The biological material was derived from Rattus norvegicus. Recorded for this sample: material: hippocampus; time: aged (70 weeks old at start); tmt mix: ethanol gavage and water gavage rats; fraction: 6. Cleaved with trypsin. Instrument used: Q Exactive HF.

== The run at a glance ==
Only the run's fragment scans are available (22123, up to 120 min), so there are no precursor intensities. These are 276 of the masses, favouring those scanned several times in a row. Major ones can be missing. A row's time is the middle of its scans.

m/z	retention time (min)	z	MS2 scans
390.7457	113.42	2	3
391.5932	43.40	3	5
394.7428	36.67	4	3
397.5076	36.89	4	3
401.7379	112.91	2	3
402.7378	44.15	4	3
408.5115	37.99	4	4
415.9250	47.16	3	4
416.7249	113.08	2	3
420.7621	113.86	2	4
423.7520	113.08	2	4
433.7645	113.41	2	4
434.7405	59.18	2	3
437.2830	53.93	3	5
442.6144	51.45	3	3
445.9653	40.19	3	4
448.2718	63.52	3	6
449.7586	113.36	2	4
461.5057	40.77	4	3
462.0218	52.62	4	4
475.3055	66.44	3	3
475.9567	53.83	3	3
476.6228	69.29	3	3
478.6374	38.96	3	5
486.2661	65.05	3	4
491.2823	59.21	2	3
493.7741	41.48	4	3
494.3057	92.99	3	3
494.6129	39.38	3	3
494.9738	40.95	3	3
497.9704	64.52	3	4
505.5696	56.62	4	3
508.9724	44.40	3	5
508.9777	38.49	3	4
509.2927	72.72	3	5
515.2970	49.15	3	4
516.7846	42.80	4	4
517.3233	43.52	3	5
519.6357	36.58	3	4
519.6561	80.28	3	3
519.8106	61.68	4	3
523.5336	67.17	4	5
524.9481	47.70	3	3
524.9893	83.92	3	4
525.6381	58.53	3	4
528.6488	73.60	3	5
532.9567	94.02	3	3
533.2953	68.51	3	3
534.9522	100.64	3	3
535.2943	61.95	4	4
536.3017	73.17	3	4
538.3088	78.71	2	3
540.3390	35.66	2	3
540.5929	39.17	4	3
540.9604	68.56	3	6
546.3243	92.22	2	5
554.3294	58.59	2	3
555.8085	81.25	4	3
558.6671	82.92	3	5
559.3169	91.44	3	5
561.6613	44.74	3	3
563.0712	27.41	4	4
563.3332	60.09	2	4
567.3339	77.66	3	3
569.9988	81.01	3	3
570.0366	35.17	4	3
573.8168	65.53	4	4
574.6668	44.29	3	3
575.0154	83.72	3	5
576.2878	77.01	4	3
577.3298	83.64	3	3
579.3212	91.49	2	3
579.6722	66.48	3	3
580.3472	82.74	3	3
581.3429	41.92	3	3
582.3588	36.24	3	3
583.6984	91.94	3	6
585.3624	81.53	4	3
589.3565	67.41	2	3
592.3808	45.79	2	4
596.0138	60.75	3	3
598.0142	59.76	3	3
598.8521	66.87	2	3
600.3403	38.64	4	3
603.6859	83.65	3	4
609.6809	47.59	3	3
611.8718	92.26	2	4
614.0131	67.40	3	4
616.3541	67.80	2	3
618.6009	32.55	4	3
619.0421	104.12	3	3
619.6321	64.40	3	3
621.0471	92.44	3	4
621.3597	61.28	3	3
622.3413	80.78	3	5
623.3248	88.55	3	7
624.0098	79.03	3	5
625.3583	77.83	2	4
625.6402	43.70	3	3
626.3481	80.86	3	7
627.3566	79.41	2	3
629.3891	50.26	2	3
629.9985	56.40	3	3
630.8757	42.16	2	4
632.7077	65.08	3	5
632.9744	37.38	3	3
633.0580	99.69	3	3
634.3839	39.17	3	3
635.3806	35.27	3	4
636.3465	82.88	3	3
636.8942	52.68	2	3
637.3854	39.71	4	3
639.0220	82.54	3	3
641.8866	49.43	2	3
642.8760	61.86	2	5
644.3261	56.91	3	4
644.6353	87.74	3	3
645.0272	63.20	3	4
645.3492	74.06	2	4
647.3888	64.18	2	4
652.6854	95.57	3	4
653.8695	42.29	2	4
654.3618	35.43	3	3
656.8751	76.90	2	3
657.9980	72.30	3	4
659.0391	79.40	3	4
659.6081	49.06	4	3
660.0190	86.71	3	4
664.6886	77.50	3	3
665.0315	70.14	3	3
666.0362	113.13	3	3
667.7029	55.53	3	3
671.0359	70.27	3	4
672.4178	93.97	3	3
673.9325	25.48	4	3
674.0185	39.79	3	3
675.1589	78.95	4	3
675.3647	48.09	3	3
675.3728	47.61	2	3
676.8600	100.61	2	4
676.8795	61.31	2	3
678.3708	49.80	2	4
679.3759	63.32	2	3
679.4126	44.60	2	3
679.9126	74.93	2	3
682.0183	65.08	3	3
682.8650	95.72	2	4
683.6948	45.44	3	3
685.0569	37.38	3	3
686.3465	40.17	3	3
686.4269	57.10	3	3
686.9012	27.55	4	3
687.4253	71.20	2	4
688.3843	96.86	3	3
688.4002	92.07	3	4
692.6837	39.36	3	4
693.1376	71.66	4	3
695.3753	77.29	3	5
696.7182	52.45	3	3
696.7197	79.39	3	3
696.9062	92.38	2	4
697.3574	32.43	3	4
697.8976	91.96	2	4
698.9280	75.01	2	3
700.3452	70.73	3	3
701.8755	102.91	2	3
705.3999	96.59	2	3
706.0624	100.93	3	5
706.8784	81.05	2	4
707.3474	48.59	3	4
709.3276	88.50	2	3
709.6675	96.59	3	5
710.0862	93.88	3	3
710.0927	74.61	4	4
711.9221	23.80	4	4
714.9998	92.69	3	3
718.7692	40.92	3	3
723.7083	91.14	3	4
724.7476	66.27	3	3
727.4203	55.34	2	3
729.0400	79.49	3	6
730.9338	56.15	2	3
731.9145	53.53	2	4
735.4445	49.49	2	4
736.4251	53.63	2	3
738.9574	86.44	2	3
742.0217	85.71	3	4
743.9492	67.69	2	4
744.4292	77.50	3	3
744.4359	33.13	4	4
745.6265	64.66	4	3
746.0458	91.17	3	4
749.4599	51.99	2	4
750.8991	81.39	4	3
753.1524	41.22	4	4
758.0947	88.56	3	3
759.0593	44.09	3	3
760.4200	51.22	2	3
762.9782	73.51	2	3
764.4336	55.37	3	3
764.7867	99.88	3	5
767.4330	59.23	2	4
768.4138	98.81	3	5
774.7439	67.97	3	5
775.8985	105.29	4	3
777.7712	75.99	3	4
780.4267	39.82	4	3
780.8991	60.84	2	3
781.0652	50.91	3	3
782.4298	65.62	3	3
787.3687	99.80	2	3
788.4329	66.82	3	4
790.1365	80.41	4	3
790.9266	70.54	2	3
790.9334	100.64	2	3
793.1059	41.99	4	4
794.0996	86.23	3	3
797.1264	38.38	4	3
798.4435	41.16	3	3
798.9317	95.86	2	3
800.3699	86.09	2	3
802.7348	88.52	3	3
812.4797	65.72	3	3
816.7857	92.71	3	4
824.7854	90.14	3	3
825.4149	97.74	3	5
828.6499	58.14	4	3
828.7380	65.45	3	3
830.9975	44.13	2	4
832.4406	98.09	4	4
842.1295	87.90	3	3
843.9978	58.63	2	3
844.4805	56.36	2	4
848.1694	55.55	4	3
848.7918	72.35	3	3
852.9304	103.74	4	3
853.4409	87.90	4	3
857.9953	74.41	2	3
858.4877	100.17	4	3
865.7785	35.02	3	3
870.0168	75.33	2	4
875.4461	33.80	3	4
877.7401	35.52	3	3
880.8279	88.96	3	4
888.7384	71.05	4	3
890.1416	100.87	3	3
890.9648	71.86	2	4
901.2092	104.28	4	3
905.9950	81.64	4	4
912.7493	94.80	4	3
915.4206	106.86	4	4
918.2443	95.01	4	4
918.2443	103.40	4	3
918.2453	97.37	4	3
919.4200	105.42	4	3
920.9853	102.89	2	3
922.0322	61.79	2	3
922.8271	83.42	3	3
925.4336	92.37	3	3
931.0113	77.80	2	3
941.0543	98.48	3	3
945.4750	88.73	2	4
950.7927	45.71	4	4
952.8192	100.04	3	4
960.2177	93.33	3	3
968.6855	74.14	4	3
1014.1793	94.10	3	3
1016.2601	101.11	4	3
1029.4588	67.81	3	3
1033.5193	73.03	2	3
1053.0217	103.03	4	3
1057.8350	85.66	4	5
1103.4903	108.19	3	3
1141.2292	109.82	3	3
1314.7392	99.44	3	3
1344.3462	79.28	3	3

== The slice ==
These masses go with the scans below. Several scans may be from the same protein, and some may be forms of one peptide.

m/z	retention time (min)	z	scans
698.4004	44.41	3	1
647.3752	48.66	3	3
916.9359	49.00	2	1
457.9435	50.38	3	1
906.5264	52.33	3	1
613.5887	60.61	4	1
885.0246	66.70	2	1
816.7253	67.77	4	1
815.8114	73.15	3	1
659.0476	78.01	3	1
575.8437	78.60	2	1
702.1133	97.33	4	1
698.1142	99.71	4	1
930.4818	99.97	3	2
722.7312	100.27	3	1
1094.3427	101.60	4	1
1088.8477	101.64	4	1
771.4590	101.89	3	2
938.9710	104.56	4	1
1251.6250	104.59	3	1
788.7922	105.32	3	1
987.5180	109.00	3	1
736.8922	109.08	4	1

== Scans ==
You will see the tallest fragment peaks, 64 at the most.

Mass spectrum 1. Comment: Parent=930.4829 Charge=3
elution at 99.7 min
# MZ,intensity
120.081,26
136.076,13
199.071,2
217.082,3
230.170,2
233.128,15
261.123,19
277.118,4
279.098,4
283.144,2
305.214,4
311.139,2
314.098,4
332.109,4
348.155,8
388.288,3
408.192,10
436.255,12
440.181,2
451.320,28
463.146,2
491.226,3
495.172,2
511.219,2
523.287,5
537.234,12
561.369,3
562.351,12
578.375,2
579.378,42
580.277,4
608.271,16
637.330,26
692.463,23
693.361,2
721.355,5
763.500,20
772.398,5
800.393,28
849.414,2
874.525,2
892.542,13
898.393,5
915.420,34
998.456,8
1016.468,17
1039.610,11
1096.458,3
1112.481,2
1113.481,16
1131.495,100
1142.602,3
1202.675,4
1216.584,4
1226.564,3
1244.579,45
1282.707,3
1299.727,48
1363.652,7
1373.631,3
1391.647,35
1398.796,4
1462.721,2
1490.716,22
Proposed peptide: [TMTpro]-MSNYDTDLFVPYFEAIQK[TMTpro], very strong, 99%
Source protein: Alanine--tRNA ligase, cytoplasmic (Aars1, P50475)
Explained peaks: 1131.495 (b7) | 1299.727 (y8) | 1244.579 (b8) | 579.378 (y2) | 1391.647 (b9) | 915.420 (b5) | 451.320 (y1) | 800.393 (b4) | 637.330 (b3) | 120.081 (Imm-F) | 692.463 (y3) | 1490.716 (b10) | 763.500 (y4) | 261.123 (internal-PY) | 1016.468 (b6) | 608.271 (internal-PYFEA) | 1113.481 (b7-H2O) | 233.128 (internal-PY-CO) | 136.076 (Imm-Y) | 892.542 (y5) | 537.234 (internal-PYFE) | 562.351 (y2-NH3) | 436.255 (b1) | 1039.610 (y6) | 408.192 (internal-PYF) | 998.456 (b6-H2O) | 348.155 (internal-FEA) | 1363.652 (a9) | 523.287 (b2) | 772.398 (a4) | 721.355 (internal-PYFEAI) | 898.393 (b5-NH3) | 277.118 (internal-FE) | 279.098 (internal-YD) | 332.109 (internal-DTD) | 314.098 (internal-DTD-H2O) | 1216.584 (a8) | 305.214 (whole tag) | 1202.675 (y7) | 1398.796 (y9) | 217.082 (internal-DT) | 561.369 (y2-H2O) | 1226.564 (b8-H2O) | 1373.631 (b9-H2O) | 1282.707 (y8-NH3) | 874.525 (y5-H2O) | 1462.721 (a10) | 495.172 (internal-YDTD) | 199.071 (internal-DT-H2O) | 283.144 (internal-YF-CO) | 311.139 (internal-YF) | 511.219 (internal-YFEA) | 440.181 (internal-YFE)

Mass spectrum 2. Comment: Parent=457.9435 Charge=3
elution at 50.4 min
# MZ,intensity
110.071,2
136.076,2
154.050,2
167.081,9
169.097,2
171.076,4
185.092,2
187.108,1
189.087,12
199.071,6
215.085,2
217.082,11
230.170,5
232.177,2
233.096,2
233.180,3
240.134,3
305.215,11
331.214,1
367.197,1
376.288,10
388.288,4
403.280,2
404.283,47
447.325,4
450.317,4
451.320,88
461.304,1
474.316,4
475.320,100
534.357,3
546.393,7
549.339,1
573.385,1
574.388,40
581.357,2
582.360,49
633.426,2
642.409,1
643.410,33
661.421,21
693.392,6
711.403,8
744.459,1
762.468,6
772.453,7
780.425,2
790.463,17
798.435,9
Proposed peptide: [TMTpro]-VAVSEMK[TMTpro], very strong, 99%
Source protein: a variant or close relative of Cytoplasmic aconitate hydratase (Aco1, Q63270)
Explained peaks: 475.320 (b2) | 451.320 (y1) | 582.360 (y2) | 404.283 (b1) | 574.388 (b3) | 643.410 (b4-H2O) | 661.421 (b4) | 790.463 (b5) | 189.087 (internal-SE-CO) | 217.082 (internal-SE) | 305.215 (whole tag) | 376.288 (a1) | 798.435 (y4) | 711.403 (y3) | 546.393 (a3) | 772.453 (b5-H2O) | 199.071 (internal-SE-H2O) | 693.392 (y3-H2O) | 762.468 (a5) | 447.325 (a2) | 169.097 (internal-VS-H2O) | 780.425 (y4-H2O) | 633.426 (a4) | 187.108 (internal-VS)

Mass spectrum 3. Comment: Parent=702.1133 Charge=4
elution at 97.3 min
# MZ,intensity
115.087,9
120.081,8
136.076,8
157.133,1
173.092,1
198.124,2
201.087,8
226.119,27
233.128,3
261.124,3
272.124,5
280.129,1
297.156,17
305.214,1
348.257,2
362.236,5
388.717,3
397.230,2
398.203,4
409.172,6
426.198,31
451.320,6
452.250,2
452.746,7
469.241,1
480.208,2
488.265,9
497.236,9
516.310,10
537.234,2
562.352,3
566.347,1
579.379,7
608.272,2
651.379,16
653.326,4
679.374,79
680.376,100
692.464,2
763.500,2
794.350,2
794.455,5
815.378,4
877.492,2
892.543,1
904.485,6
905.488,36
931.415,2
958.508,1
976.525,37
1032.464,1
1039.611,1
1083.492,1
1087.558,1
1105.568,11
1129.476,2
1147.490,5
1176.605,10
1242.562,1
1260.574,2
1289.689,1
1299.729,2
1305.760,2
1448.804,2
Compared with scan 1, this peptide measures about 16.00 Da heavier. The peaks in common include that scan's y1, y2, y3, y4, y5, y6 and y8. Moved by the same mass: that scan's b1 to 452.250, b3 to 653.326, b5 to 931.415, b6 to 1032.464, b7 to 1147.490.
Proposed peptide: [TMTpro]-M[Oxidation]SNYDTDLFVPYFEAIQK[TMTpro], strong, 90%
Source protein: Alanine--tRNA ligase, cytoplasmic (Aars1, P50475)
Explained peaks: 120.081 (Imm-F) | 136.076 (Imm-Y) | 579.379 (y2) | 451.320 (y1) | 1147.490 (b7) | 653.326 (b3) | 562.352 (y2-NH3) | 692.464 (y3) | 931.415 (b5) | 763.500 (y4) | 452.250 (b1) | 1299.729 (y8) | 1129.476 (b7-H2O) | 1260.574 (b8) | 305.214 (whole tag) | 1032.464 (b6) | 1083.492 (b7-CH4SO) | 892.543 (y5) | 1242.562 (b8-H2O) | 1039.611 (y6)

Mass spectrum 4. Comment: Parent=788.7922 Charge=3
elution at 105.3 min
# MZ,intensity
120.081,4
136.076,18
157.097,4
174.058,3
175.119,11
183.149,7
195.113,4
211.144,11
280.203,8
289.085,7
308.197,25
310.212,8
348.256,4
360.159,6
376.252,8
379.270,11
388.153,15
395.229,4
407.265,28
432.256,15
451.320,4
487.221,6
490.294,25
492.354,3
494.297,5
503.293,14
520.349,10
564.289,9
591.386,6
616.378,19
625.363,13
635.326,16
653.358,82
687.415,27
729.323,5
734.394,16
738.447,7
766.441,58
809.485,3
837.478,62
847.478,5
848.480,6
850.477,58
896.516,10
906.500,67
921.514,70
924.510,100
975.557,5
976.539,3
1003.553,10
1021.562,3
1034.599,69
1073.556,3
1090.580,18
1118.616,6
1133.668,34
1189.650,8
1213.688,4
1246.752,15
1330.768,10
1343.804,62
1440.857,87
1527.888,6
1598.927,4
Proposed peptide: [TMTpro]-ANYLASPPLVIAYAIAGTVR, very strong, 99%
Source protein: Cytoplasmic aconitate hydratase (Aco1, Q63270)
Explained peaks: 924.510 (b6) | 1440.857 (y14) | 653.358 (b3) | 921.514 (y9) | 1034.599 (y10) | 906.500 (b6-H2O) | 837.478 (b5) | 1343.804 (y13) | 850.477 (y8) | 766.441 (b4) | 1133.668 (y11) | 407.265 (internal-PPLV) | 687.415 (y7) | 490.294 (b2) | 308.197 (internal-PPL) | 616.378 (y6) | 136.076 (Imm-Y) | 1246.752 (y12) | 432.256 (y4) | 503.293 (y5) | 625.363 (a3) | 175.119 (y1) | 211.144 (internal-PL) | 896.516 (a6) | 1003.553 (b7-H2O) | 520.349 (internal-PPLVI) | 1330.768 (b10) | 376.252 (b1) | 310.212 (internal-PLV) | 183.149 (internal-PL-CO) | 738.447 (a4) | 1118.616 (b8) | 1527.888 (y15) | 591.386 (internal-PPLVIA) | 395.229 (internal-SPPL) | 1598.927 (y16) | 348.256 (a1) | 195.113 (internal-PP) | 1213.688 (b9-H2O) | 809.485 (a5) | 1021.562 (b7)

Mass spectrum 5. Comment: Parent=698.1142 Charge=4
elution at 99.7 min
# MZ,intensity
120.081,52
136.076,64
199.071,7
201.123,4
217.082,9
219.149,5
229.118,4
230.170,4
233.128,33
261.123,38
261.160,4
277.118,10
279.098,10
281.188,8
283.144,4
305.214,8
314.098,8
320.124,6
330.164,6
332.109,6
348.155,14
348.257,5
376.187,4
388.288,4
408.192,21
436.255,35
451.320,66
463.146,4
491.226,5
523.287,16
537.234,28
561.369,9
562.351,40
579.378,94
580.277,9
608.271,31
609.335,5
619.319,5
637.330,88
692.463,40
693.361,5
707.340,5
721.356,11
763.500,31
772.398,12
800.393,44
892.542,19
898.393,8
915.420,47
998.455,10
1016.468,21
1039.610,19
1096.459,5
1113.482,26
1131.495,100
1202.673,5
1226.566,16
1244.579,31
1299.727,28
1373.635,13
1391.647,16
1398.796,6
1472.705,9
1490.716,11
The same neutral mass as scan 1, at another charge and at about the same time. Shared peaks include scan 1's y2, y3, y4, y5, y6, y7, y8 and y9.
Proposed peptide: [TMTpro]-MSNYDTDLFVPYFEAIQK[TMTpro], very strong, 99%
Source protein: Alanine--tRNA ligase, cytoplasmic (Aars1, P50475)
Explained peaks: 1131.495 (b7) | 579.378 (y2) | 637.330 (b3) | 451.320 (y1) | 136.076 (Imm-Y) | 120.081 (Imm-F) | 915.420 (b5) | 800.393 (b4) | 562.351 (y2-NH3) | 692.463 (y3) | 261.123 (internal-PY) | 436.255 (b1) | 233.128 (internal-PY-CO) | 608.271 (internal-PYFEA) | 763.500 (y4) | 1244.579 (b8) | 1299.727 (y8) | 537.234 (internal-PYFE) | 1113.482 (b7-H2O) | 408.192 (internal-PYF) | 1016.468 (b6) | 892.542 (y5) | 1039.610 (y6) | 1391.647 (b9) | 1226.566 (b8-H2O) | 523.287 (b2) | 348.155 (internal-FEA) | 1373.635 (b9-H2O) | 772.398 (a4) | 1490.716 (b10) | 721.356 (internal-PYFEAI) | 279.098 (internal-YD) | 277.118 (internal-FE) | 998.455 (b6-H2O) | 1472.705 (b10-H2O) | 561.369 (y2-H2O) | 217.082 (internal-DT) | 305.214 (whole tag) | 898.393 (b5-NH3) | 314.098 (internal-DTD-H2O) | 199.071 (internal-DT-H2O) | 332.109 (internal-DTD) | 1398.796 (y9) | 330.164 (internal-TDL) | 1202.673 (y7) | 609.335 (a3) | 619.319 (b3-H2O) | 376.187 (internal-DLF) | 229.118 (internal-DL) | 201.123 (internal-DL-CO) | 261.160 (internal-LF)

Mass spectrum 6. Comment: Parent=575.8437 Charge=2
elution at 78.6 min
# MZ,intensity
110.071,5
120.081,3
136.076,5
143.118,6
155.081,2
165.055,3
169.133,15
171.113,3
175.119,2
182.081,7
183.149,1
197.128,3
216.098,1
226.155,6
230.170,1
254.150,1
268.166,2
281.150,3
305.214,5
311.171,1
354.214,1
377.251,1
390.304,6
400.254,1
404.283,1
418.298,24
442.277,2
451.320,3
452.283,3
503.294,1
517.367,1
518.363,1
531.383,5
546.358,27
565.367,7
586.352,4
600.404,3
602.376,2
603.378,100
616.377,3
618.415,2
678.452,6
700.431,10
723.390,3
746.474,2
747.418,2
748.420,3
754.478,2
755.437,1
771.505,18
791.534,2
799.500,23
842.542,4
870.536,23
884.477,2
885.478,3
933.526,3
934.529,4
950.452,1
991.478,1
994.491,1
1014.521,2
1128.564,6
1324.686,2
Proposed peptide: [TMTpro]-LQGPVAVY, very strong, 99%
Source protein: Neural cell adhesion molecule 1 (Ncam1, P13596)
Explained peaks: 603.378 (b3) | 546.358 (b2) | 418.298 (b1) | 799.500 (b5) | 870.536 (b6) | 771.505 (a5) | 169.133 (internal-PV-CO) | 700.431 (b4) | 182.081 (y1) | 143.118 (internal-VA-CO) | 390.304 (a1) | 305.214 (whole tag) | 136.076 (Imm-Y) | 842.542 (a6) | 586.352 (b3-NH3) | 281.150 (y2) | 171.113 (internal-VA) | 197.128 (internal-PV) | 155.081 (internal-GP) | 268.166 (internal-PVA) | 254.150 (internal-GPV) | 518.363 (a2)

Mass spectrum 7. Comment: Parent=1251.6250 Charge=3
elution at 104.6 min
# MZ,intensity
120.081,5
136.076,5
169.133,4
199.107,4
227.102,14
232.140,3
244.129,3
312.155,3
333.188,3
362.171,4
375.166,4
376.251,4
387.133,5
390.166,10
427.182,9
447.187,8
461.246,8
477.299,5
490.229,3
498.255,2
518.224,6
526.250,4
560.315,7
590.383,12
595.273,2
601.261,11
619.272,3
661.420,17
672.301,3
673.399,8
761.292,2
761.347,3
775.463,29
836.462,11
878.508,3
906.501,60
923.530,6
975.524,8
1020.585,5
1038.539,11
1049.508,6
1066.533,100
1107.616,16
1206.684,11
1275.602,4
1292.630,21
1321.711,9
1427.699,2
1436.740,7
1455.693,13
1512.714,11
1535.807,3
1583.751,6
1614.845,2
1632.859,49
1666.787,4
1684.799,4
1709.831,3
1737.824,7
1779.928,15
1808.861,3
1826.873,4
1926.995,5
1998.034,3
Proposed peptide: [TMTpro]-ATIANMC[Carbamidomethyl]PEYGATAAFFPVDDVSIAYLVQTGR, very strong, 99%
Source protein: Cytoplasmic aconitate hydratase (Aco1, Q63270)
Explained peaks: 1066.533 (b7) | 906.501 (b6) | 1632.859 (y15) | 775.463 (b5) | 1292.630 (b9) | 661.420 (b4) | 1107.616 (y10) | 1779.928 (y16) | 227.102 (internal-PE) | 1455.693 (b10) | 590.383 (b3) | 1206.684 (y11) | 1038.539 (a7) | 1512.714 (b11) | 836.462 (y7) | 390.166 (internal-PEY) | 1321.711 (y12) | 427.182 (internal-PVDD) | 461.246 (y4) | 447.187 (internal-PEYG) | 673.399 (y6) | 1436.740 (y13) | 560.315 (y5) | 1737.824 (b14-H2O) | 1049.508 (b7-NH3) | 1583.751 (b12) | 518.224 (internal-PEYGA) | 1926.995 (y17) | 387.133 (internal-C[Carbamidomethyl]PE) | 120.081 (Imm-F) | 136.076 (Imm-Y) | 477.299 (b2) | 1020.585 (y9) | 1666.787 (b13-H2O) | 376.251 (b1) | 526.250 (internal-PVDDV) | 199.107 (internal-PE-CO) | 1684.799 (b13) | 1275.602 (b9-NH3) | 1826.873 (b15) | 312.155 (internal-PVD) | 333.188 (y3) | 878.508 (a6) | 619.272 (internal-PEYGAT) | 244.129 (internal-ATA) | 1535.807 (y14) | 1998.034 (y18) | 1808.861 (b15-H2O) | 232.140 (y2) | 1427.699 (a10) | 1614.845 (y15-H2O)

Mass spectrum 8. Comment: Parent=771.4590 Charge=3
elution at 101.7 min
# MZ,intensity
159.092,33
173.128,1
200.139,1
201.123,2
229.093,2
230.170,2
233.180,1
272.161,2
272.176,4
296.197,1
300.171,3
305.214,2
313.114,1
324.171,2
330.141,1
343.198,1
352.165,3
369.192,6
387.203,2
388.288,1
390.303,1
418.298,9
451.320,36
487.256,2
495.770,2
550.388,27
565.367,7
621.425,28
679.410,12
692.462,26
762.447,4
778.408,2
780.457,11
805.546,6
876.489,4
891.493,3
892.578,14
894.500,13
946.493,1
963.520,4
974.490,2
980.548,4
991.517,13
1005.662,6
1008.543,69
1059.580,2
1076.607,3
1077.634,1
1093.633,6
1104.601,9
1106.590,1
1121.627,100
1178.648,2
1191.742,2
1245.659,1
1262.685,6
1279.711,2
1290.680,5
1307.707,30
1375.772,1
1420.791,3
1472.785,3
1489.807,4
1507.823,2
Proposed peptide: [TMTpro]-IFNTNNLWISLAAVK[TMTpro], very strong, 99%
Source protein: UTP--glucose-1-phosphate uridylyltransferase (Ugp2, A0A9K3Y8H8)
Explained peaks: 1121.627 (b7) | 1008.543 (b6) | 451.320 (y1) | 159.092 (Imm-W) | 1307.707 (b8) | 621.425 (y3) | 550.388 (y2) | 692.462 (y4) | 892.578 (y6) | 991.517 (b6-NH3) | 894.500 (b5) | 679.410 (b3) | 780.457 (b4) | 418.298 (b1) | 1104.601 (b7-NH3) | 565.367 (b2) | 805.546 (y5) | 369.192 (internal-WIS-H2O) | 1093.633 (a7) | 1005.662 (y7) | 1290.680 (b8-NH3) | 272.176 (internal-LW-CO) | 1489.807 (b10-H2O) | 762.447 (b4-H2O) | 980.548 (a6) | 876.489 (b5-H2O) | 1420.791 (b9) | 300.171 (internal-LW) | 201.123 (internal-IS) | 305.214 (whole tag) | 1279.711 (a8) | 1507.823 (b10) | 387.203 (internal-WIS) | 272.161 (internal-SLA) | 229.093 (internal-NN) | 1191.742 (y8) | 390.303 (a1) | 173.128 (internal-IS-CO) | 343.198 (internal-SLAA) | 330.141 (internal-NTN)

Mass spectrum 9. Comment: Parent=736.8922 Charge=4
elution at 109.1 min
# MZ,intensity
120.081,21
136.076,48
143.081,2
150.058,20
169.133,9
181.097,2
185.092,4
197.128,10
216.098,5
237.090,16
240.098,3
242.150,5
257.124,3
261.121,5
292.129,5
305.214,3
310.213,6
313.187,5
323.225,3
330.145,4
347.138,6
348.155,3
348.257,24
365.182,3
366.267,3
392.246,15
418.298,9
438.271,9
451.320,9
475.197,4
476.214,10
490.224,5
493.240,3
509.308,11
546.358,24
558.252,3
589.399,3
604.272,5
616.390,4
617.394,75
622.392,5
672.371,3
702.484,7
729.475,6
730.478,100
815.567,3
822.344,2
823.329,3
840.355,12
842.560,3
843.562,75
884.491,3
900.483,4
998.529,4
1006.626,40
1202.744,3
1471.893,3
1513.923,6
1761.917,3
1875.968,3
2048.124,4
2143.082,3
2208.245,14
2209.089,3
Proposed peptide: [TMTpro]-LQALIYPVLQALDFNTPSYQQSM, strong, 90%
Source protein: Neutral cholesterol ester hydrolase 1 (Nceh1, B2GV54)
Explained peaks: 730.478 (b4) | 617.394 (b3) | 843.562 (b5) | 136.076 (Imm-Y) | 1006.626 (b6) | 546.358 (b2) | 120.081 (Imm-F) | 150.058 (y1) | 237.090 (y2) | 840.355 (y7) | 509.308 (internal-PVLQA) | 197.128 (internal-PV) | 476.214 (internal-PSYQ) | 418.298 (b1) | 438.271 (internal-PVLQ) | 169.133 (internal-PV-CO) | 702.484 (a4) | 310.213 (internal-PVL) | 347.138 (y3-H2O) | 622.392 (internal-PVLQAL) | 604.272 (internal-PSYQQ) | 292.129 (internal-YQ) | 216.098 (internal-NT) | 313.187 (internal-QAL) | 242.150 (internal-LQ) | 475.197 (y4-H2O) | 185.092 (internal-PS) | 330.145 (internal-PSY-H2O) | 305.214 (whole tag) | 257.124 (internal-QQ) | 589.399 (a3) | 1202.744 (b8) | 815.567 (a5) | 348.155 (internal-PSY) | 823.329 (y7-NH3) | 822.344 (y7-H2O)

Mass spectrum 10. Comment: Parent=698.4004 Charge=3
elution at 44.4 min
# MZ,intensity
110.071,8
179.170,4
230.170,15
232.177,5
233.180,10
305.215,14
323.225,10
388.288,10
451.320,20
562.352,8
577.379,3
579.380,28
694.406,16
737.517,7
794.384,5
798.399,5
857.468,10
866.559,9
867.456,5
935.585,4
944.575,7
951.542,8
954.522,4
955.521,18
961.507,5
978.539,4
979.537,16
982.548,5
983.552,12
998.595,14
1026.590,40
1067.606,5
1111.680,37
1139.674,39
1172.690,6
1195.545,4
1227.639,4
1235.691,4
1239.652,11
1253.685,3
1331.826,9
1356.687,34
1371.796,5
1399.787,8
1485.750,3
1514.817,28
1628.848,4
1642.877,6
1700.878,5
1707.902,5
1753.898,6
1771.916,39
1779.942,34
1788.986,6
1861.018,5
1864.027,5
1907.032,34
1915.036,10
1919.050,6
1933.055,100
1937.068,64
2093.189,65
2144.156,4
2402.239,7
Proposed peptide: [TMTpro]-K[TMTpro]EC[Carbamidomethyl]LPYDQK[TMTpro], very strong, 99%
Source protein: Nuclear receptor coactivator 7 (Ncoa7, F1LWN1)
Explained peaks: 2093.189 (parent) | 1026.590 (b3) | 1139.674 (b4) | 1111.680 (a4) | 1356.687 (y8) | 1514.817 (b7) | 579.380 (y2) | 451.320 (y1) | 694.406 (y3) | 998.595 (a3) | 305.215 (whole tag) | 857.468 (y4) | 866.559 (b2) | 562.352 (y2-NH3) | 1399.787 (b6) | 737.517 (b1) | 1642.877 (b8) | 1371.796 (a6) | 1067.606 (y6) | 1227.639 (y7) | 954.522 (y5)

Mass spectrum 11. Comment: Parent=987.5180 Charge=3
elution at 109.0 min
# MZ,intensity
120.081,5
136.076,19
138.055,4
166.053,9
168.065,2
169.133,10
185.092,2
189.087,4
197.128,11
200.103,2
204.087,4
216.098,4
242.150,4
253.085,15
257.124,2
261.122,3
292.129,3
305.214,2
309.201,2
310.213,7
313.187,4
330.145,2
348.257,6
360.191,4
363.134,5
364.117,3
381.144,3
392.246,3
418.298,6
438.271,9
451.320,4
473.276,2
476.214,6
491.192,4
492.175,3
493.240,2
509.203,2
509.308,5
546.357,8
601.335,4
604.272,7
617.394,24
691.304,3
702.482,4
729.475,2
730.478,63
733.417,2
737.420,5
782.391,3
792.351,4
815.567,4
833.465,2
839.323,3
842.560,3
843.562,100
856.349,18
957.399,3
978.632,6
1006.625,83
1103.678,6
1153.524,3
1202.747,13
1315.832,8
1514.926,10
Against scan 9, the neutral mass is about 15.99 Da heavier. Recurring here: scan 9's b1, b2, b3, b4, b5, b6 and b8. Shifted by that mass: that scan's y1 to 166.053, y2 to 253.085, y7 to 856.349.
Proposed peptide: [TMTpro]-LQALIYPVLQALDFNTPSYQQSM[Oxidation], very strong, 99%
Source protein: Neutral cholesterol ester hydrolase 1 (Nceh1, B2GV54)
Explained peaks: 843.562 (b5) | 1006.625 (b6) | 730.478 (b4) | 617.394 (b3) | 136.076 (Imm-Y) | 856.349 (y7) | 253.085 (y2) | 1202.747 (b8) | 197.128 (internal-PV) | 1514.926 (b11) | 169.133 (internal-PV-CO) | 438.271 (internal-PVLQ) | 166.053 (y1) | 546.357 (b2) | 1315.832 (b9) | 310.213 (internal-PVL) | 604.272 (internal-PSYQQ) | 418.298 (b1) | 978.632 (a6) | 476.214 (internal-PSYQ) | 1103.678 (b7) | 363.134 (y3-H2O) | 120.081 (Imm-F) | 509.308 (internal-PVLQA) | 216.098 (internal-NT) | 792.351 (y7-CH4SO) | 189.087 (y2-CH4SO) | 491.192 (y4-H2O) | 242.150 (internal-LQ) | 815.567 (a5) | 313.187 (internal-QAL) | 360.191 (internal-YPV) | 702.482 (a4) | 261.122 (internal-YP) | 364.117 (y3-NH3) | 381.144 (y3) | 839.323 (y7-NH3) | 292.129 (internal-YQ) | 957.399 (y8) | 691.304 (internal-PSYQQS) | 492.175 (y4-NH3) | 509.203 (y4) | 257.124 (internal-QQ) | 185.092 (internal-PS) | 473.276 (internal-IYPV) | 305.214 (whole tag) | 200.103 (internal-QA)

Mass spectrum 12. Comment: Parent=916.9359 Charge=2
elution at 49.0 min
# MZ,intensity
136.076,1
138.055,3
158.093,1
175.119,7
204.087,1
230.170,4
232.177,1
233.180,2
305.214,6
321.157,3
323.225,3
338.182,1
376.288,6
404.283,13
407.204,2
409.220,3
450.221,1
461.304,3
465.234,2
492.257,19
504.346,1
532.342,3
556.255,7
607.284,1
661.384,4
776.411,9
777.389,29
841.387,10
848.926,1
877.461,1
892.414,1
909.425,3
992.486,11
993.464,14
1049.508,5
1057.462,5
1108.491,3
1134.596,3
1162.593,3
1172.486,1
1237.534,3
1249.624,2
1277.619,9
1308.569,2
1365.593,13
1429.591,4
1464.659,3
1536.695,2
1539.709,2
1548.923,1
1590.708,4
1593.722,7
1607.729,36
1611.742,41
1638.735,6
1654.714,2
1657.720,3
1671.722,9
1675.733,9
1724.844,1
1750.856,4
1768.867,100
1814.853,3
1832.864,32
Proposed peptide: [TMTpro]-VGAEDTDGIDM[Oxidation]AYR, very strong, 99%
Source protein: Alanine--tRNA ligase, cytoplasmic (Aars1, P50475)
Explained peaks: 1832.864 (parent) | 777.389 (y7-CH4SO) | 492.257 (y4-CH4SO) | 993.464 (y9-CH4SO) | 1365.593 (y13-CH4SO) | 404.283 (b1) | 992.486 (b7) | 841.387 (y7) | 1277.619 (b10) | 776.411 (b5) | 556.255 (y4) | 175.119 (y1) | 376.288 (a1) | 305.214 (whole tag) | 1057.462 (y9) | 1049.508 (b8) | 1429.591 (y13) | 661.384 (b4) | 1108.491 (y10-CH4SO) | 461.304 (b2) | 321.157 (y2-NH3) | 1162.593 (b9) | 532.342 (b3) | 1134.596 (a9) | 1237.534 (y11-CH4SO) | 409.220 (y3) | 1308.569 (y12-CH4SO) | 1249.624 (a10) | 877.461 (b6) | 504.346 (a3) | 607.284 (y5-CH4SO) | 892.414 (y8-CH4SO) | 338.182 (y2) | 158.093 (y1-NH3) | 136.076 (Imm-Y) | 1172.486 (y10)

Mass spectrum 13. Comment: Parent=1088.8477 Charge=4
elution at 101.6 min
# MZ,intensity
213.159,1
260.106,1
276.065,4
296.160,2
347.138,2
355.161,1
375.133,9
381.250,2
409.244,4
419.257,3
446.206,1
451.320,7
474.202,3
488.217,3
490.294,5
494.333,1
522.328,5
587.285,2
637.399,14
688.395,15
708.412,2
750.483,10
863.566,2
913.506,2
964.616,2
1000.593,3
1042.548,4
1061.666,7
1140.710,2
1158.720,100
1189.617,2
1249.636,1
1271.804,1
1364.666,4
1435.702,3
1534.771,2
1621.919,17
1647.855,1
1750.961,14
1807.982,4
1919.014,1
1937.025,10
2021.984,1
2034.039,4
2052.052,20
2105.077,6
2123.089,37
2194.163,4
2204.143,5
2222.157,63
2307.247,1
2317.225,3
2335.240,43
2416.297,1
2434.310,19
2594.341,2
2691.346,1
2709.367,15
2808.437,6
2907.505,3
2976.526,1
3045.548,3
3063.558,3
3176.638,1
Proposed peptide: [TMTpro]-NAPTPQEFK[TMTpro]EGEDAVIVC[Carbamidomethyl]DVVSSLPPTIIWK[TMTpro], very strong, 99%
Source protein: Neural cell adhesion molecule 1 (Ncam1, P13596)
Explained peaks: 1158.720 (y7) | 2222.157 (b15) | 2335.240 (b16) | 2123.089 (b14) | 2052.052 (b13) | 2434.310 (b17) | 1621.919 (b9) | 688.395 (b4) | 2709.367 (b19) | 637.399 (y2) | 1750.961 (b10) | 750.483 (y3) | 1937.025 (b12) | 375.133 (internal-VC[Carbamidomethyl]D) | 1061.666 (y6) | 451.320 (y1) | 2808.437 (b20) | 2105.077 (b14-H2O) | 490.294 (b2) | 2204.143 (b15-H2O) | 522.328 (y6-H2O++) | 1807.982 (b11) | 2034.039 (b13-H2O) | 1042.548 (b7) | 276.065 (internal-C[Carbamidomethyl]D) | 2194.163 (a15) | 409.244 (internal-LPPT) | 2907.505 (b21) | 2317.225 (b16-H2O) | 488.217 (internal-IVC[Carbamidomethyl]D) | 474.202 (internal-VC[Carbamidomethyl]DV) | 419.257 (b1) | 3063.558 (b23-H2O) | 863.566 (y4) | 964.616 (y5) | 913.506 (b6) | 2594.341 (b18) | 1189.617 (b8) | 1140.710 (y7-H2O) | 296.160 (internal-PTP) | 708.412 (internal-PPTIIW) | 2307.247 (a16) | 2416.297 (b17-H2O) | 2691.346 (b19-H2O) | 3176.638 (b24-H2O) | 1919.014 (b12-H2O) | 1271.804 (y8) | 355.161 (internal-PQE) | 2976.526 (b22-H2O) | 260.106 (internal-VC[Carbamidomethyl]) | 213.159 (internal-VI)

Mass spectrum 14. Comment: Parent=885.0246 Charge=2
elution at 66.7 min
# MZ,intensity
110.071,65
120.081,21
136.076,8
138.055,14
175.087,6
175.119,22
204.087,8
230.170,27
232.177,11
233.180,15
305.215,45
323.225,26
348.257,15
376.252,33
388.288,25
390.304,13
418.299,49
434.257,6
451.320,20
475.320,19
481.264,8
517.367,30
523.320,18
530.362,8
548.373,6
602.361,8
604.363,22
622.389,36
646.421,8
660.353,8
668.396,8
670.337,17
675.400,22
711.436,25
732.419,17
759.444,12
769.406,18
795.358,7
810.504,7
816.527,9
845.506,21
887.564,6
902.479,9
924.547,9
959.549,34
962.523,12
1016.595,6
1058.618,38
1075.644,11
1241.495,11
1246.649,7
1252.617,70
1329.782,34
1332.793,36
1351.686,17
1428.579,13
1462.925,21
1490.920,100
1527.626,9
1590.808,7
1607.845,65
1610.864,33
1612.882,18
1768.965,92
Proposed peptide: [TMTpro]-AVEAGLNVK[TMTpro]PY, very strong, 99%
Source protein: Cytoplasmic aconitate hydratase (Aco1, Q63270)
Explained peaks: 1490.920 (b9) | 305.215 (whole tag) | 1058.618 (b8) | 959.549 (b7) | 376.252 (b1) | 711.436 (y3) | 675.400 (b4) | 604.363 (b3) | 1462.925 (a9) | 845.506 (b6) | 475.320 (b2) | 732.419 (b5) | 348.257 (a1) | 924.547 (y5) | 136.076 (Imm-Y) | 646.421 (internal-NVK[TMTpro]) | 810.504 (y4)

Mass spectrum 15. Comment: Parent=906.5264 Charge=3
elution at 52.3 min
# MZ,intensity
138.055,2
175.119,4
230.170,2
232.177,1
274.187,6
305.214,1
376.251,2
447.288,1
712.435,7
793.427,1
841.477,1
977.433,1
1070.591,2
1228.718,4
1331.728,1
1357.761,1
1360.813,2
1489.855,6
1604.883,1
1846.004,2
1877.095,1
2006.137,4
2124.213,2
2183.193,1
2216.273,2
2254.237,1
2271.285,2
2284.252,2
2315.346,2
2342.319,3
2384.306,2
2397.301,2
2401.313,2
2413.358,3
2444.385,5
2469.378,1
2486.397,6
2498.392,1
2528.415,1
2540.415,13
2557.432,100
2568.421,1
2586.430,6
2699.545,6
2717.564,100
Proposed peptide: [TMTpro]-AAFSK[TMTpro]DESK[TMTpro]EPIVEVR, very strong, 99%
Source protein: Neural cell adhesion molecule 1 (Ncam1, P13596)
Explained peaks: 2717.564 (parent) | 712.435 (y6) | 1489.855 (y10) | 274.187 (y2) | 2444.385 (b14) | 2006.137 (b10) | 1228.718 (b6) | 175.119 (y1) | 2342.319 (y15) | 1360.813 (y9) | 2216.273 (b12) | 2271.285 (y14) | 2315.346 (b13) | 376.251 (b1) | 2124.213 (y13) | 841.477 (y7) | 305.214 (whole tag) | 1604.883 (y11) | 447.288 (b2) | 1357.761 (b7) | 1877.095 (b9)

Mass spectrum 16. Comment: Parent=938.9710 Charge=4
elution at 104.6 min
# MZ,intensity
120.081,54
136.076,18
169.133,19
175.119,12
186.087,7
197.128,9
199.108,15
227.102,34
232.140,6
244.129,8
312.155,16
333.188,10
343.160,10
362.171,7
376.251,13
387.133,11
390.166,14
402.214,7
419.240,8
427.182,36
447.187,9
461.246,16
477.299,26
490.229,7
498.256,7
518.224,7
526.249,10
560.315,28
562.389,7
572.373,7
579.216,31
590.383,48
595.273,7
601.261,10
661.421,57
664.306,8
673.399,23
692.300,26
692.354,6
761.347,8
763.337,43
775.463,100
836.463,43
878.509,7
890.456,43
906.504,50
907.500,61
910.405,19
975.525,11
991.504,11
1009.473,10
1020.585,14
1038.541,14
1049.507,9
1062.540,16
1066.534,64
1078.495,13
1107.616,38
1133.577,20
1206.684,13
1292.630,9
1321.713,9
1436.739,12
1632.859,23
The same neutral mass as scan 7, in a different charge state and at about the same time. Recurring here: that scan's y6, y7, y9, y10, y11, y12, y13 and y15.
Proposed peptide: [TMTpro]-ATIANMC[Carbamidomethyl]PEYGATAAFFPVDDVSIAYLVQTGR, very strong, 99%
Source protein: Cytoplasmic aconitate hydratase (Aco1, Q63270)
Explained peaks: 775.463 (b5) | 1066.534 (b7) | 907.500 (y8) | 661.421 (b4) | 120.081 (Imm-F) | 906.504 (b6) | 590.383 (b3) | 836.463 (y7) | 1107.616 (y10) | 427.182 (internal-PVDD) | 227.102 (internal-PE) | 560.315 (y5) | 477.299 (b2) | 1632.859 (y15) | 673.399 (y6) | 169.133 (internal-PV-CO) | 136.076 (Imm-Y) | 312.155 (internal-PVD) | 461.246 (y4) | 199.108 (internal-PE-CO) | 1020.585 (y9) | 390.166 (internal-PEY) | 1038.541 (a7) | 1206.684 (y11) | 376.251 (b1) | 175.119 (y1) | 1436.739 (y13) | 387.133 (internal-C[Carbamidomethyl]PE) | 526.249 (internal-PVDDV) | 333.188 (y3) | 1292.630 (b9) | 1049.507 (b7-NH3) | 1321.713 (y12) | 447.187 (internal-PEYG) | 197.128 (internal-PV) | 244.129 (internal-ATA) | 518.224 (internal-PEYGA) | 186.087 (internal-AN) | 572.373 (b3-H2O) | 878.509 (a6) | 562.389 (a3) | 232.140 (y2)

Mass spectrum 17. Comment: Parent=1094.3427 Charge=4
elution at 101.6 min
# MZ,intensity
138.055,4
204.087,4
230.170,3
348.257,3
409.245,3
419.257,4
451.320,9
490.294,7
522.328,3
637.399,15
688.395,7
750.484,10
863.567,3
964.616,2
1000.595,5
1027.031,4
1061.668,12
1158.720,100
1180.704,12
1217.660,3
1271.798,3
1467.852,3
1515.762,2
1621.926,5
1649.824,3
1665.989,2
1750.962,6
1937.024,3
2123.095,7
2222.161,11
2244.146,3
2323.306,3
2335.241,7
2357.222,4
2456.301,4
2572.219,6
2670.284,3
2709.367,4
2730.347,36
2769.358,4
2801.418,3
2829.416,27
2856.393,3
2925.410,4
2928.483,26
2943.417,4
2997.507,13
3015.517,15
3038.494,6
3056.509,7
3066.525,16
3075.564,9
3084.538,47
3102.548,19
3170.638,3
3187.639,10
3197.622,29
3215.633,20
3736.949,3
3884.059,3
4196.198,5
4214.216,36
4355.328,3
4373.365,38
Proposed peptide: not identified

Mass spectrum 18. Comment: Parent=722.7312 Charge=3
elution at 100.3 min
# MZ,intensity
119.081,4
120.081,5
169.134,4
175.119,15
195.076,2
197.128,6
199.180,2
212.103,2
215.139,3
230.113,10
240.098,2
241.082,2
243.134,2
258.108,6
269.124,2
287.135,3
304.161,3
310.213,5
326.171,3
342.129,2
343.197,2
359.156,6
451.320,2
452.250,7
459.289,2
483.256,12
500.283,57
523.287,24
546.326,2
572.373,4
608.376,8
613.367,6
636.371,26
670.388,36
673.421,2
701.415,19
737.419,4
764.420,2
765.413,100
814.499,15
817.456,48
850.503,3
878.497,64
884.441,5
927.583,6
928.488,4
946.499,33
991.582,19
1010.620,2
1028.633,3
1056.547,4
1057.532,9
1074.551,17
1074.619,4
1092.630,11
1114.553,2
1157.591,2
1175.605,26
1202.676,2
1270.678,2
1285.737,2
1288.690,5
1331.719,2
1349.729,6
Proposed peptide: [TMTpro]-M[Oxidation]ALELLTQEFGIPVER, very strong, 99%
Source protein: Alanine--tRNA ligase, cytoplasmic (Aars1, P50475)
Explained peaks: 765.413 (b4) | 878.497 (b5) | 500.283 (y4) | 817.456 (y7) | 670.388 (y6) | 946.499 (y8) | 636.371 (b3) | 1175.605 (y10) | 523.287 (b2) | 991.582 (b6) | 701.415 (b4-CH4SO) | 1074.551 (y9) | 175.119 (y1) | 814.499 (b5-CH4SO) | 483.256 (y4-NH3) | 1092.630 (b7) | 230.113 (internal-TQ) | 1057.532 (y9-NH3) | 608.376 (a3) | 452.250 (b1) | 197.128 (internal-PV) | 613.367 (y5) | 258.108 (internal-QE) | 927.583 (b6-CH4SO) | 359.156 (internal-TQE) | 1349.729 (b9) | 120.081 (Imm-F) | 1288.690 (y11) | 310.213 (internal-IPV) | 169.134 (internal-PV-CO) | 928.488 (y8-H2O) | 737.419 (a4) | 572.373 (b3-CH4SO) | 1074.619 (b7-H2O) | 1056.547 (y9-H2O) | 850.503 (a5) | 215.139 (internal-LT) | 1028.633 (b7-CH4SO) | 326.171 (internal-PVE) | 287.135 (y2-NH3) | 304.161 (y2) | 1331.719 (b9-H2O) | 459.289 (b2-CH4SO) | 212.103 (internal-TQ-H2O) | 1202.676 (b8-H2O) | 243.134 (internal-LE) | 240.098 (internal-QE-H2O) | 1157.591 (y10-H2O) | 1270.678 (y11-H2O) | 343.197 (internal-LTQ) | 1285.737 (b9-CH4SO)

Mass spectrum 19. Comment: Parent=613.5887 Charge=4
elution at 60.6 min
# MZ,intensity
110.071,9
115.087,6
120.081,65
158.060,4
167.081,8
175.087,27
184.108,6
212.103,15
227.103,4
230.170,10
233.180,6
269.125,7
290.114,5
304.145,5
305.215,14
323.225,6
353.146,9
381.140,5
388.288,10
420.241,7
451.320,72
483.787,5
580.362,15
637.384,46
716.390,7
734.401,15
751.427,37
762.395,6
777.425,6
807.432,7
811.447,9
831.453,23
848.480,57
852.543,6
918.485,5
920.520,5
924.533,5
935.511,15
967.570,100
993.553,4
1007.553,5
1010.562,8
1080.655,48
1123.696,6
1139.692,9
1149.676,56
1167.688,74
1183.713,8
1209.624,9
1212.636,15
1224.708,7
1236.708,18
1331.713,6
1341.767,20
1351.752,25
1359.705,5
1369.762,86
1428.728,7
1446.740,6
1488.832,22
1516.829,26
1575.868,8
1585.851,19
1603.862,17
Proposed peptide: [TMTpro]-DK[TMTpro]DISW[Oxidation]FSPNGEK[TMTpro], strong, 90%
Source protein: Neural cell adhesion molecule 1 (Ncam1, P13596)
Explained peaks: 967.570 (b3) | 1369.762 (b6) | 1167.688 (b5) | 451.320 (y1) | 120.081 (Imm-F) | 848.480 (y5) | 1149.676 (b5-H2O) | 1080.655 (b4) | 637.384 (y3) | 751.427 (y4) | 1516.829 (b7) | 1351.752 (b6-H2O) | 831.453 (y5-NH3) | 1488.832 (a7) | 1341.767 (a6) | 1585.851 (b8-H2O) | 1603.862 (b8) | 212.103 (internal-PN) | 935.511 (y6) | 580.362 (y2) | 734.401 (y4-NH3) | 305.215 (whole tag) | 1139.692 (a5) | 1575.868 (a8) | 420.241 (b1) | 269.125 (internal-PNG) | 852.543 (b2) | 184.108 (internal-PN-CO) | 918.485 (y6-NH3) | 1007.553 (y12-H2O++) | 290.114 (internal-SW[Oxidation])

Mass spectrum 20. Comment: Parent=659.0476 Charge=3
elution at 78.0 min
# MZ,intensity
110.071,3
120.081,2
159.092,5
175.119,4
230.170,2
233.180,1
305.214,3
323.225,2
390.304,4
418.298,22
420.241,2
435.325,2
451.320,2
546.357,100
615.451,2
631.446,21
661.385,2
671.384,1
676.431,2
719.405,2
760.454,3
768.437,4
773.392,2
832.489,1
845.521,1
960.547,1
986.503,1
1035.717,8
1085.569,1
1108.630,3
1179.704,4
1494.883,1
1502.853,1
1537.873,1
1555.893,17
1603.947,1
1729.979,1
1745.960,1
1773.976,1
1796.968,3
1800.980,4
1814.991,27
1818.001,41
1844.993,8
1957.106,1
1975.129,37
Proposed peptide: no peptide assigned

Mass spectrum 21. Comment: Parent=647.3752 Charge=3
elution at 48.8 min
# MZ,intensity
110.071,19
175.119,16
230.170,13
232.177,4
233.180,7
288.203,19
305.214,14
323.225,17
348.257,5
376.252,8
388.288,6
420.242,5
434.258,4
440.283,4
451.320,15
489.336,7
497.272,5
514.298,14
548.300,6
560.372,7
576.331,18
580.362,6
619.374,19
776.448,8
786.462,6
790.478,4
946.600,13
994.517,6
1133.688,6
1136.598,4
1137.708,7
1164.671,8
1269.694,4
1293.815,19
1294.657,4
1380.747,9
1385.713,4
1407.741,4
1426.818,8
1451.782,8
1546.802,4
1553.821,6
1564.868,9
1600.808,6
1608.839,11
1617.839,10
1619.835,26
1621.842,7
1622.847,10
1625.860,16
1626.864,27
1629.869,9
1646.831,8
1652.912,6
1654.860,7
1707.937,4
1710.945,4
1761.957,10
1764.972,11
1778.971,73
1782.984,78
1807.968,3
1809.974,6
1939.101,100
Proposed peptide: [TMTpro]-ALASEW[Dioxidation]K[TMTpro]PEIR, strong, 90%
Source protein: Neural cell adhesion molecule 1 (Ncam1, P13596)
Explained peaks: 288.203 (y2) | 175.119 (y1) | 305.214 (whole tag) | 514.298 (y4) | 946.600 (y5) | 1564.868 (y10) | 1380.747 (y8) | 1426.818 (b7) | 1164.671 (y6) | 376.252 (b1) | 776.448 (b5) | 1451.782 (y9) | 489.336 (b2) | 560.372 (b3) | 1652.912 (b9) | 994.517 (b6) | 348.257 (a1) | 497.272 (y4-NH3)

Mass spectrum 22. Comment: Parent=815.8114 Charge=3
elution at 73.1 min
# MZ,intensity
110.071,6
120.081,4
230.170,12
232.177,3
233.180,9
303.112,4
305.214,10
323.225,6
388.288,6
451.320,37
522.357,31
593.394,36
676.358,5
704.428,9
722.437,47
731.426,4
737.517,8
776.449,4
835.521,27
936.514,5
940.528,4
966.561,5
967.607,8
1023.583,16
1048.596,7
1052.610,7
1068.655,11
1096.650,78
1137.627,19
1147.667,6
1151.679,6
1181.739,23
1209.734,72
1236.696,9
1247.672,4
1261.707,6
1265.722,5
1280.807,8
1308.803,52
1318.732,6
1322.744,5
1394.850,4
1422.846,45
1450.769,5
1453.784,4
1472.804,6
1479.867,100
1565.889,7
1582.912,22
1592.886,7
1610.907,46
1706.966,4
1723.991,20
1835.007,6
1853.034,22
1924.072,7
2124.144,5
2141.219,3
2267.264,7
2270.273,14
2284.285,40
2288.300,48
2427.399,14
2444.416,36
Proposed peptide: [TMTpro]-K[TMTpro]TEEIVNGMIEAAK[TMTpro], very strong, 99%
Source protein: Alanine--tRNA ligase, cytoplasmic (Aars1, P50475)
Explained peaks: 1479.867 (b8) | 1096.650 (b4) | 1209.734 (b5) | 1308.803 (b6) | 722.437 (y4) | 1610.907 (b9) | 1422.846 (b7) | 451.320 (y1) | 593.394 (y3) | 522.357 (y2) | 835.521 (y5) | 1181.739 (a5) | 1582.912 (a9) | 1853.034 (b11) | 1723.991 (b10) | 1137.627 (y8) | 1023.583 (y7) | 1068.655 (a4) | 305.214 (whole tag) | 1236.696 (y9) | 704.428 (y4-H2O) | 967.607 (b3) | 737.517 (b1) | 1280.807 (a6) | 1924.072 (b12) | 1592.886 (b9-H2O) | 966.561 (y6) | 1394.850 (a7) | 1706.966 (b10-NH3) | 731.426 (b8-H2O++) | 303.112 (internal-NGM)

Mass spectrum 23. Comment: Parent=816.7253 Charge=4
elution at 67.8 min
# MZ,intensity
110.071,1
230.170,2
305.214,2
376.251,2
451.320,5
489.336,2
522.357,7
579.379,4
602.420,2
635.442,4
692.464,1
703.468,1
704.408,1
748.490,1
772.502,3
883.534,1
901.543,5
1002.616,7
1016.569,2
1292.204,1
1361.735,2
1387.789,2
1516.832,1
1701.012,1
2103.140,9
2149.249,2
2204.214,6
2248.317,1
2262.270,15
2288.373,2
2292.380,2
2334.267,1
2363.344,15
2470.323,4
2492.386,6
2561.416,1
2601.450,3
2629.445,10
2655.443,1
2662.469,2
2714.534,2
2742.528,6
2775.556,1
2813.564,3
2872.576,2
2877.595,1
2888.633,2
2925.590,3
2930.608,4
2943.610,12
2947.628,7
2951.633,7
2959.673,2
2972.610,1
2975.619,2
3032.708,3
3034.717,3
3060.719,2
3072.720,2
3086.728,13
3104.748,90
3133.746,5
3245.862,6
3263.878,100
Proposed peptide: [TMTpro]-ALLTLADGGRDESLK[TMTpro]VDEHLAK[TMTpro], very strong, 99%
Source protein: Annexin A3 (Anxa3, P14669)
Explained peaks: 3263.878 (parent) | 2363.344 (b17) | 2262.270 (y15) | 2629.445 (b19) | 522.357 (y2) | 1002.616 (b7) | 2492.386 (b18) | 2742.528 (b20) | 901.543 (y5) | 451.320 (y1) | 635.442 (y3) | 2813.564 (b21) | 2601.450 (a19) | 772.502 (y4) | 1016.569 (y6) | 2149.249 (b15) | 2714.534 (a20) | 305.214 (whole tag) | 2888.633 (y21) | 376.251 (b1) | 2662.469 (y19) | 1387.789 (b11) | 489.336 (b2) | 602.420 (b3) | 2775.556 (y20) | 110.071 (Imm-H) | 703.468 (b4) | 2248.317 (b16) | 883.534 (y5-H2O) | 2561.416 (y18) | 1516.832 (b12)

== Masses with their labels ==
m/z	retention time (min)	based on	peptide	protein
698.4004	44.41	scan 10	[TMTpro]-K[TMTpro]EC[Carbamidomethyl]LPYDQK[TMTpro]	Ncoa7
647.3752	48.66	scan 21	[TMTpro]-ALASEW[Dioxidation]K[TMTpro]PEIR	Ncam1
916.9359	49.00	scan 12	[TMTpro]-VGAEDTDGIDM[Oxidation]AYR	Aars1
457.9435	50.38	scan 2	[TMTpro]-VAVSEMK[TMTpro]	a variant or close relative of Aco1
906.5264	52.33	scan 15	[TMTpro]-AAFSK[TMTpro]DESK[TMTpro]EPIVEVR	Ncam1
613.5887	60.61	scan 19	[TMTpro]-DK[TMTpro]DISW[Oxidation]FSPNGEK[TMTpro]	Ncam1
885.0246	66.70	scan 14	[TMTpro]-AVEAGLNVK[TMTpro]PY	Aco1
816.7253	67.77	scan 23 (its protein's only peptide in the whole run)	[TMTpro]-ALLTLADGGRDESLK[TMTpro]VDEHLAK[TMTpro]	Anxa3 (rests on one peptide)
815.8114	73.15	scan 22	[TMTpro]-K[TMTpro]TEEIVNGMIEAAK[TMTpro]	Aars1
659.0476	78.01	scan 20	no label	-
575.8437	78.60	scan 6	[TMTpro]-LQGPVAVY	Ncam1
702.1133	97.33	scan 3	[TMTpro]-M[Oxidation]SNYDTDLFVPYFEAIQK[TMTpro]	Aars1
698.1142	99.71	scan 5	[TMTpro]-MSNYDTDLFVPYFEAIQK[TMTpro]	Aars1
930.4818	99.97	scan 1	[TMTpro]-MSNYDTDLFVPYFEAIQK[TMTpro]	Aars1
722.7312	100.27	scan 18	[TMTpro]-M[Oxidation]ALELLTQEFGIPVER	Aars1
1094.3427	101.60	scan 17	no label	-
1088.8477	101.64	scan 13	[TMTpro]-NAPTPQEFK[TMTpro]EGEDAVIVC[Carbamidomethyl]DVVSSLPPTIIWK[TMTpro]	Ncam1
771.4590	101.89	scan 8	[TMTpro]-IFNTNNLWISLAAVK[TMTpro]	Ugp2
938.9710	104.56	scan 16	[TMTpro]-ATIANMC[Carbamidomethyl]PEYGATAAFFPVDDVSIAYLVQTGR	Aco1
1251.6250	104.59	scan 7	[TMTpro]-ATIANMC[Carbamidomethyl]PEYGATAAFFPVDDVSIAYLVQTGR	Aco1
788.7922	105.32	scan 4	[TMTpro]-ANYLASPPLVIAYAIAGTVR	Aco1
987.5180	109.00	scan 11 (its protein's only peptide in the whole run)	[TMTpro]-LQALIYPVLQALDFNTPSYQQSM[Oxidation]	Nceh1 (rests on one peptide)
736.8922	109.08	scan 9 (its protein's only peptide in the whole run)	[TMTpro]-LQALIYPVLQALDFNTPSYQQSM	Nceh1 (rests on one peptide)

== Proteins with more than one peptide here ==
- Scans 1, 3, 5, 12, 18 and 22: 4 peptides of Alanine--tRNA ligase, cytoplasmic (Aars1, P50475). These scans cover residues 117-132, 255-272, 283-296 and 651-664 of its 968 residues.
- Scans 2, 4, 7, 14 and 16: 4 peptides of Cytoplasmic aconitate hydratase (Aco1, Q63270) or of its close relatives.
- Scans 6, 13, 15, 19 and 21: 5 peptides of Neural cell adhesion molecule 1 (Ncam1, P13596). These scans cover residues 49-61, 122-152, 419-426, 651-661 and 777-792 of its 858 residues.